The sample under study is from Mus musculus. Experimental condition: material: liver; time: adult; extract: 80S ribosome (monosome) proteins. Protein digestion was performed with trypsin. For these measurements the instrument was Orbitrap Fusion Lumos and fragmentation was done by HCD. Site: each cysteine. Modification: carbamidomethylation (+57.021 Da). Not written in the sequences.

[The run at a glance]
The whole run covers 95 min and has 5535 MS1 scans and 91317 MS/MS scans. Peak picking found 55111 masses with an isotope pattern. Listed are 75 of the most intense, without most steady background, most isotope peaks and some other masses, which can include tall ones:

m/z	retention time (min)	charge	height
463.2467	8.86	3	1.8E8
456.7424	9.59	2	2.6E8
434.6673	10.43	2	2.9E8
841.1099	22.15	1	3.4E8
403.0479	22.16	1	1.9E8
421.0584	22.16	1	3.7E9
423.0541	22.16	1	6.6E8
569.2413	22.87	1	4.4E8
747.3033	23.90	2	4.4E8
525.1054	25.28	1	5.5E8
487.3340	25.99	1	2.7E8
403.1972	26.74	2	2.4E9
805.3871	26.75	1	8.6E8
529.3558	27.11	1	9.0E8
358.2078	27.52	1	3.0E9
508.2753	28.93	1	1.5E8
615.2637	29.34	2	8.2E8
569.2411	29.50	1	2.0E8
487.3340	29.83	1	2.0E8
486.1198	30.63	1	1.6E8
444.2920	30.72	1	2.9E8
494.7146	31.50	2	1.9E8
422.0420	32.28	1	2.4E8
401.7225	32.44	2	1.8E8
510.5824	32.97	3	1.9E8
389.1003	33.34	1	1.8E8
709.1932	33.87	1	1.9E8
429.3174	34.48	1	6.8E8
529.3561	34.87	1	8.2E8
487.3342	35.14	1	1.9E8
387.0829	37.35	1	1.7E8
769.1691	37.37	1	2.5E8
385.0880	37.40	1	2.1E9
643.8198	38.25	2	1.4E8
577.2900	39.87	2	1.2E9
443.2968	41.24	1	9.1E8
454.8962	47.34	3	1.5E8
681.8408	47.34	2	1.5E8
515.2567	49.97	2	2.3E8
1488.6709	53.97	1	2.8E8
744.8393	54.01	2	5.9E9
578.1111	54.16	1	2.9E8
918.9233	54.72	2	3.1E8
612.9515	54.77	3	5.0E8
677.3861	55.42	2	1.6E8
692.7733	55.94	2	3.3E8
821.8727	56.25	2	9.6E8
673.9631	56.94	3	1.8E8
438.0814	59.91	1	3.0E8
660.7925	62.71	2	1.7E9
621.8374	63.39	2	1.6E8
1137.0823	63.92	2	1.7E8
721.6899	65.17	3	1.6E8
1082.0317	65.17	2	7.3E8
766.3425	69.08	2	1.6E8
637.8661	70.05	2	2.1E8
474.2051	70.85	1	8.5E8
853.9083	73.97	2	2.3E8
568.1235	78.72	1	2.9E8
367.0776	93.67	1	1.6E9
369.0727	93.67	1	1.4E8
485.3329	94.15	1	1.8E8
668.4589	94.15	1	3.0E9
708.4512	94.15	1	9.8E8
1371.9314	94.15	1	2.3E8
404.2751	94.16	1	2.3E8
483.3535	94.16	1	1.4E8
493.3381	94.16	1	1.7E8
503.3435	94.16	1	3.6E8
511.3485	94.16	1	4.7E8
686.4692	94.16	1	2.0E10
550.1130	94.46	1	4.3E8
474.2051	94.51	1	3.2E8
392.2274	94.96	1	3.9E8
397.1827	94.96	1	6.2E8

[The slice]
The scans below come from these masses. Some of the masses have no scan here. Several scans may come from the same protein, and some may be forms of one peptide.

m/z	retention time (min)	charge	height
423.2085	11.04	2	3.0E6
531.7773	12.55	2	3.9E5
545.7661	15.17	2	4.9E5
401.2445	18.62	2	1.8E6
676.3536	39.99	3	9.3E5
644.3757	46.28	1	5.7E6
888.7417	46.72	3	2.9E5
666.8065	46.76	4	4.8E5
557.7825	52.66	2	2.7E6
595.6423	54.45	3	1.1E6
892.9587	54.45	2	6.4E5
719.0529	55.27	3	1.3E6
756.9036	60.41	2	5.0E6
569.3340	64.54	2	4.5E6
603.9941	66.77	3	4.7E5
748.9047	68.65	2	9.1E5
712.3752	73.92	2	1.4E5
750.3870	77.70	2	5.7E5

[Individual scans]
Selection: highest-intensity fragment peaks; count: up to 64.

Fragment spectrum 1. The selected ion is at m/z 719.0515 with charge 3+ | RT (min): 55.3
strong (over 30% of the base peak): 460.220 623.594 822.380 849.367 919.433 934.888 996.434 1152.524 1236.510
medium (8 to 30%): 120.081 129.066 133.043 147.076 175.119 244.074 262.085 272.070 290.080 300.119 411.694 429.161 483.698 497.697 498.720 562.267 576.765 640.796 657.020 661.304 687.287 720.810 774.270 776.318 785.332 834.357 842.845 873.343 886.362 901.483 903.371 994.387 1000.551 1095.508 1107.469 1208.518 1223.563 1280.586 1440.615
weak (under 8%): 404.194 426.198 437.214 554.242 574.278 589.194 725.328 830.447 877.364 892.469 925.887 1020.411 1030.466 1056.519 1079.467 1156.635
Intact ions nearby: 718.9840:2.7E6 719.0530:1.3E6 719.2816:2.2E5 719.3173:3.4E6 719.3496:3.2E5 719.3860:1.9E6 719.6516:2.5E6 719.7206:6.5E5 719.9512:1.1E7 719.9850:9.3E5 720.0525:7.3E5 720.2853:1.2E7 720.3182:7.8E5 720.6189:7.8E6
First choice: SVGKANEELAGVVAEVQKNGR - 0.90
Protein: Arginase-1 (Arg1, Q61176)
Ions assigned: y8 = 901.483; y1 = 175.119; y9 = 1000.551; y19³⁺ = 657.020; y7 = 830.447; y17²⁺ = 892.469; y11 = 1156.635
Another precursor seems to contribute: ECPSDECGAGVFMGSHFDR (3+, m/z 719.95): b2 = 290.080; y3 = 437.214; b5 = 589.194; y5 = 661.304; y7 = 849.367; y8 = 996.434; y9 = 1095.508; y10 = 1152.524; y11 = 1223.563; y12 = 1280.586; y13 = 1440.615

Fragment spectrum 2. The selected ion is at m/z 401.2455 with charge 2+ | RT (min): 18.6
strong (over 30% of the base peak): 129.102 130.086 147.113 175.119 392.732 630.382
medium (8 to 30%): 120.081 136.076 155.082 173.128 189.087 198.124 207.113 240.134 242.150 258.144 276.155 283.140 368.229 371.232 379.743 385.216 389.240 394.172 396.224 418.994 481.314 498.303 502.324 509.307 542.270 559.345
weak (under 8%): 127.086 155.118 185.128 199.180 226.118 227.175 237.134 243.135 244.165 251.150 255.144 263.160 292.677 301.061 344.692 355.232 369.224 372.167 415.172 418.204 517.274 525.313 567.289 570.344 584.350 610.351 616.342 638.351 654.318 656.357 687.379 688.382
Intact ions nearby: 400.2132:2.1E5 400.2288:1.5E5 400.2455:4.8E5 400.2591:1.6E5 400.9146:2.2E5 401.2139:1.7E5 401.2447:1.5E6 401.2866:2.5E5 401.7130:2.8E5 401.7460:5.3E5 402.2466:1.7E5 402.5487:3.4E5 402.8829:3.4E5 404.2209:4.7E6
First choice: [Carbamyl]-KAGLLEK - 0.90
Protein: Arginase-1 (Arg1, Q61176)
Ions assigned: y1-H2O = 129.102; parent-NH3²⁺ = 392.732; y1 = 147.113; y6 = 630.382; y1-NH3 = 130.086; y2-H2O = 258.144; y5 = 559.345; y2 = 276.155; b4-NH3 = 396.224; y3 = 389.240; int(AGL) = 242.150; y3-H2O = 371.232; b4-H2O²⁺ = 198.124; b5-NH3 = 509.307; b3-NH3 = 283.140; y4 = 502.324; int(LL-CO) = 199.180; b2-NH3 = 226.118; int(AGLL) = 355.232; int(LE) = 243.135; b6-NH3 = 638.351; int(LL) = 227.175

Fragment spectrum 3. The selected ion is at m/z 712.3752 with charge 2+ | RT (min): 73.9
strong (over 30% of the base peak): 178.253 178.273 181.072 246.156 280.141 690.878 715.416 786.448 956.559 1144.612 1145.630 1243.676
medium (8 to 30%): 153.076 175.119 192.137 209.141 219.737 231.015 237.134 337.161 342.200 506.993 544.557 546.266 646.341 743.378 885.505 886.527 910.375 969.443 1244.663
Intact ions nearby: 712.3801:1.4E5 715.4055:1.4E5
First choice: [Carbamyl]-HVGMAVAGLLADAR - 0.85
Protein: Proteasome subunit alpha type-3 (Psma3, O70435)
Ions assigned: y12 = 1144.612; b1 = 181.072; y2 = 246.156; y8 = 786.448; y7 = 715.416; y13 = 1243.676; b2 = 280.141; y10 = 956.559; b3 = 337.161; y9 = 885.505; a1 = 153.076; y1 = 175.119

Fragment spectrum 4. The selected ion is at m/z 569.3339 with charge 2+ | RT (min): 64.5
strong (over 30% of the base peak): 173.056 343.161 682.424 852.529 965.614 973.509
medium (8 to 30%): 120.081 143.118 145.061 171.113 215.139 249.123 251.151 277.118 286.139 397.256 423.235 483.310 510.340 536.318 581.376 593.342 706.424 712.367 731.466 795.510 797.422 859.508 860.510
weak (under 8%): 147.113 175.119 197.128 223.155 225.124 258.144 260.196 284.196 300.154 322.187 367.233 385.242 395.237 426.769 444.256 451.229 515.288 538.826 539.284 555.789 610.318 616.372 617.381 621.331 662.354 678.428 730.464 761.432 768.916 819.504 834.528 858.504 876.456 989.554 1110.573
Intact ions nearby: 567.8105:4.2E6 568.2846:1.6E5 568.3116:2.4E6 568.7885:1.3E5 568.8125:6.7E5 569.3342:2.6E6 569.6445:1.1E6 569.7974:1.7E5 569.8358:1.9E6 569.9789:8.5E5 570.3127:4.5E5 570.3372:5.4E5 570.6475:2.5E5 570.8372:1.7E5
First choice: [Carbamyl]-ELGITALHIK - 0.90
Protein: Small ribosomal subunit protein uS11 (Rps14, P62264)
Ions assigned: y6 = 682.424; y8 = 852.529; b1 = 173.056; b3 = 343.161; y9 = 965.614; b2 = 286.139; y7 = 795.510; y5 = 581.376; a1 = 145.061; y3 = 397.256; int(TALH) = 423.235; y9²⁺ = 483.310; int(IT) = 215.139; y4 = 510.340; int(LG) = 171.113; int(LH) = 251.151; int(LG-CO) = 143.118; y2 = 260.196; y1 = 147.113; y8²⁺ = 426.769; int(ALH) = 322.187; int(LGIT) = 385.242; b6-H2O = 610.318; int(IT-H2O) = 197.128; b5-H2O = 539.284; int(LGI) = 284.196; int(LH-CO) = 223.155; a2 = 258.144

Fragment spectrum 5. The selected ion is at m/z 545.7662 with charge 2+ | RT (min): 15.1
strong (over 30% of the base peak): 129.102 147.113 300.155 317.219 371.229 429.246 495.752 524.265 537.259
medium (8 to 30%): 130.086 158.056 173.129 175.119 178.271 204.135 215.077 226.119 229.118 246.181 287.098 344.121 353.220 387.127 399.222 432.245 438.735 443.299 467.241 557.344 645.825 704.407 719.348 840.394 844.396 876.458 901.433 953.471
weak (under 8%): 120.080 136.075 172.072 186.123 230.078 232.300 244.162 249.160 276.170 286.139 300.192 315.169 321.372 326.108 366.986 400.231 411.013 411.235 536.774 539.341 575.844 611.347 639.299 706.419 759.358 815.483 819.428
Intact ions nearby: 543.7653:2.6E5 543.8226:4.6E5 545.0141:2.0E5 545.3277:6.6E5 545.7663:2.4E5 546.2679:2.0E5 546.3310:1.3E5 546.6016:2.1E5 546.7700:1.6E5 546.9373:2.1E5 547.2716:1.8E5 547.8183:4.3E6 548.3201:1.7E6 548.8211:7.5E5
First choice: [Carbamyl]-GGGGDFKPQGK - 0.90
Protein: Nucleolin (Ncl, P09405)
Ions assigned: y4 = 429.246; y1-H2O = 129.102; y1 = 147.113; y10²⁺ = 495.752; parent-NH3²⁺ = 537.259; y2 = 204.135; y9²⁺ = 467.241; y6 = 704.407; b3 = 215.077; y5 = 557.344; int(GGGD) = 287.098; b5 = 387.127; y8²⁺ = 438.735; b2 = 158.056; y1-NH3 = 130.086; y8 = 876.458; imm F = 120.080; y2-H2O = 186.123; int(GGD) = 230.078; y3-NH3 = 315.169; int(GGG) = 172.072; y7 = 819.428; y4-H2O = 411.235

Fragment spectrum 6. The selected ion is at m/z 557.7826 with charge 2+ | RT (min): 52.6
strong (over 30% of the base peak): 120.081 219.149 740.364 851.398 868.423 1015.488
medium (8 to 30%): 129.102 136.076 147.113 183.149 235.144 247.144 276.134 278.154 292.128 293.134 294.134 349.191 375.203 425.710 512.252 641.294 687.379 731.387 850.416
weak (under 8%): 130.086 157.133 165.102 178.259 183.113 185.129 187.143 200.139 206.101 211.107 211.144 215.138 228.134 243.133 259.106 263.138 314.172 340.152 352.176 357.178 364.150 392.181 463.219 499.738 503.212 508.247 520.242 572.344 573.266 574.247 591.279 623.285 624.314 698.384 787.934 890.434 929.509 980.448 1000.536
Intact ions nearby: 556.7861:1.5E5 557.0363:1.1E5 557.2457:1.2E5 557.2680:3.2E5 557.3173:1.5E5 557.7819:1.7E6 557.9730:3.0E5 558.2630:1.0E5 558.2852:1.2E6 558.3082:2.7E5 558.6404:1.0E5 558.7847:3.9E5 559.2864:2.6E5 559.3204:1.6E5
First choice: VFQVEYAMK - 0.99
Protein: Proteasome subunit alpha type-3 (Psma3, O70435)
Ions assigned: a2 = 219.149; y7 = 868.423; y6 = 740.364; imm F = 120.081; y7-NH3 = 851.398; y8 = 1015.488; y5 = 641.294; b2 = 247.144; y4 = 512.252; y7-H2O²⁺ = 425.710; int(FQ) = 276.134; y3 = 349.191; b3 = 375.203; y1 = 147.113; imm Y = 136.076; y2 = 278.154; y7-H2O = 850.416; y1-H2O = 129.102; y8-NH3²⁺ = 499.738; y5-H2O = 623.285; int(QV-CO) = 200.139; int(VEYA) = 463.219; int(EYA) = 364.150; y8²⁺ = 508.247; int(QVE) = 357.178; y1-NH3 = 130.086; int(VEY) = 392.181; int(QV) = 228.134; int(QVEY) = 520.242

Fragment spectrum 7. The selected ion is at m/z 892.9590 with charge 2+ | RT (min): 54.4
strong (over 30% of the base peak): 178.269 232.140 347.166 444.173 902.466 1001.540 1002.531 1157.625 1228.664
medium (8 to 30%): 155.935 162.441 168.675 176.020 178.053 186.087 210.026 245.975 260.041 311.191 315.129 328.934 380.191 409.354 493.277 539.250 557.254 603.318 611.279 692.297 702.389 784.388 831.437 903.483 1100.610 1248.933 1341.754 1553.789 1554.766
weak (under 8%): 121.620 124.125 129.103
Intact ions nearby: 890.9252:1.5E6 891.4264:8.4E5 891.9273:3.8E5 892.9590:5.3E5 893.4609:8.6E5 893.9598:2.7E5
First choice: ANEELAGVVAEVQKN[Deamidated]GR - 0.99
Protein: Arginase-1 (Arg1, Q61176)
Ions assigned: y11 = 1157.625; y2 = 232.140; y12 = 1228.664; y9 = 1001.540; y8 = 902.466; y3 = 347.166; b4 = 444.173; y10 = 1100.610; b3 = 315.129; b2 = 186.087; b15 = 1553.789; y13 = 1341.754; y6 = 702.389; b5 = 557.254; y7 = 831.437; y5 = 603.318; b8 = 784.388; b6-NH3 = 611.279; b5-H2O = 539.250

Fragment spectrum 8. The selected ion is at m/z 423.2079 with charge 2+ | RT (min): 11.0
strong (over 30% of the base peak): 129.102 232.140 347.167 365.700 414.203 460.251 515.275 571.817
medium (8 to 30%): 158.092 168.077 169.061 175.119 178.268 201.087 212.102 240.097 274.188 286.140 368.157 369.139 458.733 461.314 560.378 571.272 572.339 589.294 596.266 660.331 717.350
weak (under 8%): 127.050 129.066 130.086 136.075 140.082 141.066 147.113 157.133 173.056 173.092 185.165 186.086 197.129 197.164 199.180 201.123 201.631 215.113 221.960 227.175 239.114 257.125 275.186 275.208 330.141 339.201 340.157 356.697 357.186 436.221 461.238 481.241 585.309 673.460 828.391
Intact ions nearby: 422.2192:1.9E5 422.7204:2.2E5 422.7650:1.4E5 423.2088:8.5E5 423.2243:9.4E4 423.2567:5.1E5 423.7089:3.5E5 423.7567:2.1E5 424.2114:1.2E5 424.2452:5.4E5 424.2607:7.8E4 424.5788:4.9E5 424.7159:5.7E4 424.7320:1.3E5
First choice: QGAEIDGR - 0.99
Protein: Nucleolin (Ncl, P09405)
Ions assigned: y2 = 232.140; parent-H2O²⁺ = 414.203; y3 = 347.167; y4 = 460.251; y6 = 660.331; y5 = 589.294; y1 = 175.119; int(AE) = 201.087; b6-H2O = 596.266; y7 = 717.350; b2-H2O = 168.077; b4-NH3 = 369.139; b4-H2O = 368.157; b3-NH3 = 240.097; int(IDG) = 286.140; a2 = 158.092; b2-NH3 = 169.061; b3-H2O = 239.114; y2-NH3 = 215.113; b3 = 257.125; b2 = 186.086; int(DG) = 173.056; int(AE-CO) = 173.092; b5-H2O = 481.241; int(GA) = 129.066; y3-NH3 = 330.141

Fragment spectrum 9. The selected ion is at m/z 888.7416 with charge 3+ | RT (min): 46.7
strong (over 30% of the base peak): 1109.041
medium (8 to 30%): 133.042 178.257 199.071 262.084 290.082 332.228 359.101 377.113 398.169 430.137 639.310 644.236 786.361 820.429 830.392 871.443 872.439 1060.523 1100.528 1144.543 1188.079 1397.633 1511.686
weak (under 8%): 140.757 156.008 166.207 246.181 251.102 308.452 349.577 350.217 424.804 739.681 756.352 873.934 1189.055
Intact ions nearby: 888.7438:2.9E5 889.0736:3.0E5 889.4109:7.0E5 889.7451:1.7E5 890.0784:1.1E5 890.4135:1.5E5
First choice: CESAPGCGVWQRPMIDNPNYKGK - 0.90
Protein: Calnexin (Canx, P35564)
Ions assigned: y19²⁺ = 1109.041; y21²⁺ = 1188.079; b3 = 377.113; b2 = 290.082; b3-H2O = 359.101; b4-H2O = 430.137; y7 = 820.429; a2 = 262.084; a1 = 133.042; y20²⁺ = 1144.543; y18²⁺ = 1060.523; y19-NH3²⁺ = 1100.528; y3 = 332.228; y14²⁺ = 873.934

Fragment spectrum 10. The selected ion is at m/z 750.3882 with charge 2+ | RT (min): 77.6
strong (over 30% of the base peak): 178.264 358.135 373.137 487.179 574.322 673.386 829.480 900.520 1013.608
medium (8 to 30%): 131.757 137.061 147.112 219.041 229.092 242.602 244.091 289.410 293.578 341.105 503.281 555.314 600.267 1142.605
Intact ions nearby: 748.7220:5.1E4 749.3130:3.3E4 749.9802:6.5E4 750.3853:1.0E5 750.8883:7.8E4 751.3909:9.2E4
First choice: [Carbamyl]-ANEELAGVVAEVQK - 0.90
Protein: Arginase-1 (Arg1, Q61176)
Ions assigned: y8 = 829.480; y9 = 900.520; b4 = 487.179; y6 = 673.386; b3 = 358.135; y5 = 574.322; int(NEE) = 373.137; y10 = 1013.608; b5 = 600.267; y4 = 503.281; b2 = 229.092; int(NE) = 244.091; b3-NH3 = 341.105; y1 = 147.112

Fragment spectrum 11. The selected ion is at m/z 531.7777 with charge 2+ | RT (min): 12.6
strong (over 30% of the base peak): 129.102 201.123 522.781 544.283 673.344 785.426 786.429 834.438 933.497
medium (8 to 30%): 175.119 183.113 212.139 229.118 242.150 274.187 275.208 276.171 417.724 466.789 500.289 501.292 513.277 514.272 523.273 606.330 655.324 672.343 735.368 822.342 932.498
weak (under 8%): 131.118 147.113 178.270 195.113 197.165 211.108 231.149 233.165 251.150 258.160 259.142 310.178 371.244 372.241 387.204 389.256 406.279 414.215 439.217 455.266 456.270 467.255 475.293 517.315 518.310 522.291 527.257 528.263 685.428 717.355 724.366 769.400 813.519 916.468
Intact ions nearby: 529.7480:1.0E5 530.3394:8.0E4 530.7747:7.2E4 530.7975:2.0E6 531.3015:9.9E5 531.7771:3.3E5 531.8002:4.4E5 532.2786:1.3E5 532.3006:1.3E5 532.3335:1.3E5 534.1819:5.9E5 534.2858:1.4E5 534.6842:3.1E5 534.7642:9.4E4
First choice: EVVEMAEKK - 0.99
Protein: Phytanoyl-CoA dioxygenase, peroxisomal (Phyh, O35386)
Ions assigned: y8 = 933.497; y1-H2O = 129.102; y7 = 834.438; a2 = 201.123; y6 = 735.368; y5 = 606.330; b2 = 229.118; parent-NH3²⁺ = 523.273; y7²⁺ = 417.724; y2 = 275.208; y4 = 475.293; b2-H2O = 211.108; b4-H2O = 439.217; y1 = 147.113; b3-H2O = 310.178; y8-NH3 = 916.468; y6-H2O = 717.355; y8²⁺ = 467.255
Another precursor seems to contribute: KFLQPGSQR (2+, m/z 530.80): y1 = 175.119; b2 = 276.171; b3 = 389.256; b4 = 517.315; y5 = 544.283; y6 = 672.343; y7 = 785.426; y8 = 932.498

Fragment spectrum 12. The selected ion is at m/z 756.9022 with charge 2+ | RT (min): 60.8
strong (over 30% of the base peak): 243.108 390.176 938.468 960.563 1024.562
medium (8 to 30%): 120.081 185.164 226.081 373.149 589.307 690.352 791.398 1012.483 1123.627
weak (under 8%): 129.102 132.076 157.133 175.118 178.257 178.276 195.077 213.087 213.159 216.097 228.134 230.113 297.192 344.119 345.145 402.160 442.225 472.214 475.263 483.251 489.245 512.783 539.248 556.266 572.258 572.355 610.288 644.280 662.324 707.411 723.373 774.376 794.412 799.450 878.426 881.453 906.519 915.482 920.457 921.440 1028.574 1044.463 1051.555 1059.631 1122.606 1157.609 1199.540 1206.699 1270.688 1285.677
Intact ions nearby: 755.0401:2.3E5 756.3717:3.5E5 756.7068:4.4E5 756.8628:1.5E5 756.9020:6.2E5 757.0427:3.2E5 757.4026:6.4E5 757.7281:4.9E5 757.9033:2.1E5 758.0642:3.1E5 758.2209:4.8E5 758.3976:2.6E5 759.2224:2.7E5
First choice: NQFVPGAPLM[Oxidation]GPLR - 0.90
Protein: UDP-glucuronosyltransferase (Ugt1a6b, K9J7B2)
Ions assigned: y10 = 1024.562; b3 = 390.176; y10-CH4SO = 960.563; b2 = 243.108; imm F = 120.081; y11 = 1123.627; y5 = 589.307; b2-NH3 = 226.081; b3-NH3 = 373.149; y12 = 1270.688; b4 = 489.245; y10²⁺ = 512.783; y1 = 175.118; y7 = 799.450; y12-CH4SO = 1206.699; y11-CH4SO = 1059.631; b4-NH3 = 472.214
Another precursor seems to contribute: IVNDNPYGNGTAIFTTNGATAR (3+, m/z 756.37): b2 = 213.159; b4 = 442.225; y5 = 475.263; y7 = 690.352; y8 = 791.398; y9 = 938.468; y10 = 1051.555

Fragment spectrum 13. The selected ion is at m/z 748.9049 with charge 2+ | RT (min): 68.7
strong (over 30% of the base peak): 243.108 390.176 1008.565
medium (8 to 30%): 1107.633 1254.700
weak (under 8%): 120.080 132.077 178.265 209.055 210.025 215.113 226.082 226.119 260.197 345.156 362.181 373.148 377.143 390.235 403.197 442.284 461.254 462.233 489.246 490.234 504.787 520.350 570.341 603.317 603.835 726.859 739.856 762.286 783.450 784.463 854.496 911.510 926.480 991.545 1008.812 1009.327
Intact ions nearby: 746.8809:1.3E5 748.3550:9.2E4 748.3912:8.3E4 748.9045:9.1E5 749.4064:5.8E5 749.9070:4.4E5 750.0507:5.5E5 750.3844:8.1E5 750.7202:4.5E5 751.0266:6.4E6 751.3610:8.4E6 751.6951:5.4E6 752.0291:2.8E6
Against scan 12, the neutral mass is about 15.99 Da lighter. Shared peaks include that scan's b2, b3 and b4. Shifted by that mass, divided by the ion's charge: that scan's y7 to 783.450, y10 to 1008.565, y10²⁺ to 504.787, y11 to 1107.633, y12 to 1254.700.
First choice: NQFVPGAPLMGPLR - 0.99
Protein: UDP-glucuronosyltransferase (Ugt1a6b, K9J7B2)
Ions assigned: y10 = 1008.565; b3 = 390.176; b2 = 243.108; y12 = 1254.700; y11 = 1107.633; y7 = 783.450; b2-NH3 = 226.082; b4 = 489.246; b3-NH3 = 373.148; y10-NH3 = 991.545; y9 = 911.510; y10²⁺ = 504.787; imm F = 120.080; int(PGA) = 226.119; a4 = 461.254; y8 = 854.496; a2 = 215.113; a3 = 362.181

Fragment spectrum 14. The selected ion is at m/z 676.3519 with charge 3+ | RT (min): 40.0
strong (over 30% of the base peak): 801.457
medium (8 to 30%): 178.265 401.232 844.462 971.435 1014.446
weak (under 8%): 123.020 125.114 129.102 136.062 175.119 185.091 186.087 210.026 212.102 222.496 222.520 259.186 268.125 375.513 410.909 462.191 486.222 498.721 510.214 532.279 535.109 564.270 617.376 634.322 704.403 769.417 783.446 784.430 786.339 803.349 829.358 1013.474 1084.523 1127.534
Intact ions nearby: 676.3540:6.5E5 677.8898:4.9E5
First choice: [Carbamyl]-AASGTKEDPNLVPSISNKR - 0.35
Protein: Cytochrome c oxidase subunit 5B, mitochondrial (Cox5b, P19536), if the peptide is right
Ions assigned: y7 = 801.457; b10 = 1014.446; y7²⁺ = 401.232; y1 = 175.119; b8 = 803.349; y7-NH3 = 784.430; b11 = 1127.534; y7-H2O = 783.446; b2 = 186.087; b11²⁺ = 564.270; int(PN) = 212.102; y6 = 704.403; b10-H2O²⁺ = 498.721; y5 = 617.376; int(PS) = 185.091

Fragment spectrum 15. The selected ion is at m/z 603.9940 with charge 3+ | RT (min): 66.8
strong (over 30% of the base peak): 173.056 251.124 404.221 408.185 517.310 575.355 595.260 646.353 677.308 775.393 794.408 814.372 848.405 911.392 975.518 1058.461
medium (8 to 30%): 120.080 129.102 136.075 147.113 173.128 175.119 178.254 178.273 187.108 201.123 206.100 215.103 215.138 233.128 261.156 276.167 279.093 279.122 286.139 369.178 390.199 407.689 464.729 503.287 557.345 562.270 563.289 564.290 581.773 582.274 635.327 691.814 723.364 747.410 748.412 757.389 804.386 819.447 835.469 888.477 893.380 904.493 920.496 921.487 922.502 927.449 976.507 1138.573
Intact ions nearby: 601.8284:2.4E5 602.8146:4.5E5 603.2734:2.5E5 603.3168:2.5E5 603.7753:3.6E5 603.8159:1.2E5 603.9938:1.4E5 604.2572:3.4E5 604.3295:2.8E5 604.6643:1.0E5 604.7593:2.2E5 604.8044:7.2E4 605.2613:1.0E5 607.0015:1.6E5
First choice: KIFSVPYSLEELQTR - 0.99
Protein: UDP-glucuronosyltransferase (Ugt1a6b, K9J7B2)
Ions assigned: y6 = 775.393; b5 = 575.355; y5 = 646.353; y4 = 517.310; y3 = 404.221; y8 = 975.518; y7 = 888.477; b8 = 922.502; b8-H2O = 904.493; y1 = 175.119; imm Y = 136.075; b7 = 835.469; imm F = 120.080; y2 = 276.167; b5-H2O = 557.345; y6-H2O = 757.389; y9 = 1138.573

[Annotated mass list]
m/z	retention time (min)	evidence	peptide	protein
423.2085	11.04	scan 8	QGAEIDGR	Ncl
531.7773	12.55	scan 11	EVVEMAEKK	Phyh
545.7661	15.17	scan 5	[Carbamyl]-GGGGDFKPQGK	Ncl
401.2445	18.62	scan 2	[Carbamyl]-KAGLLEK	Arg1
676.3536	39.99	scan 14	[Carbamyl]-AASGTKEDPNLVPSISNKR (only a guess)	Cox5b, if the peptide is right
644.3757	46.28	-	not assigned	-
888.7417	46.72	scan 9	CESAPGCGVWQRPMIDNPNYKGK	Canx
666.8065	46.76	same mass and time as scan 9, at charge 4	CESAPGCGVWQRPMIDNPNYKGK	Canx
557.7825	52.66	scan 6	VFQVEYAMK	Psma3
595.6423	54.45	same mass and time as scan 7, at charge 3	ANEELAGVVAEVQKN[Deamidated]GR	Arg1
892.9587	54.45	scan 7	ANEELAGVVAEVQKN[Deamidated]GR	Arg1
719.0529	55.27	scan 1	SVGKANEELAGVVAEVQKNGR	Arg1
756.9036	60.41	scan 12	NQFVPGAPLM[Oxidation]GPLR	Ugt1a6b
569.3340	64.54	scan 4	[Carbamyl]-ELGITALHIK	Rps14
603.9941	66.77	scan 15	KIFSVPYSLEELQTR	Ugt1a6b
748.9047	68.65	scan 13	NQFVPGAPLMGPLR	Ugt1a6b
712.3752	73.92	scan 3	[Carbamyl]-HVGMAVAGLLADAR	Psma3
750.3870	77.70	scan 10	[Carbamyl]-ANEELAGVVAEVQK	Arg1

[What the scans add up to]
- Scans 1, 2, 7 and 10: 4 peptides of Arginase-1 (Arg1, Q61176). These scans cover residues 33-39 and 72-92 of its 323 residues.
- Scans 3 and 6: 2 peptides of Proteasome subunit alpha type-3 (Psma3, O70435). These scans cover residues 21-29 and 73-86 of its 255 residues.
- Scans 5 and 8: 2 peptides of Nucleolin (Ncl, P09405). These scans cover residues 452-459 and 692-702 of its 707 residues.
- Scans 12, 13 and 15: 2 peptides of UDP-glucuronosyltransferase (Ugt1a6b, K9J7B2). These scans cover residues 76-90 and 97-110 of its 531 residues.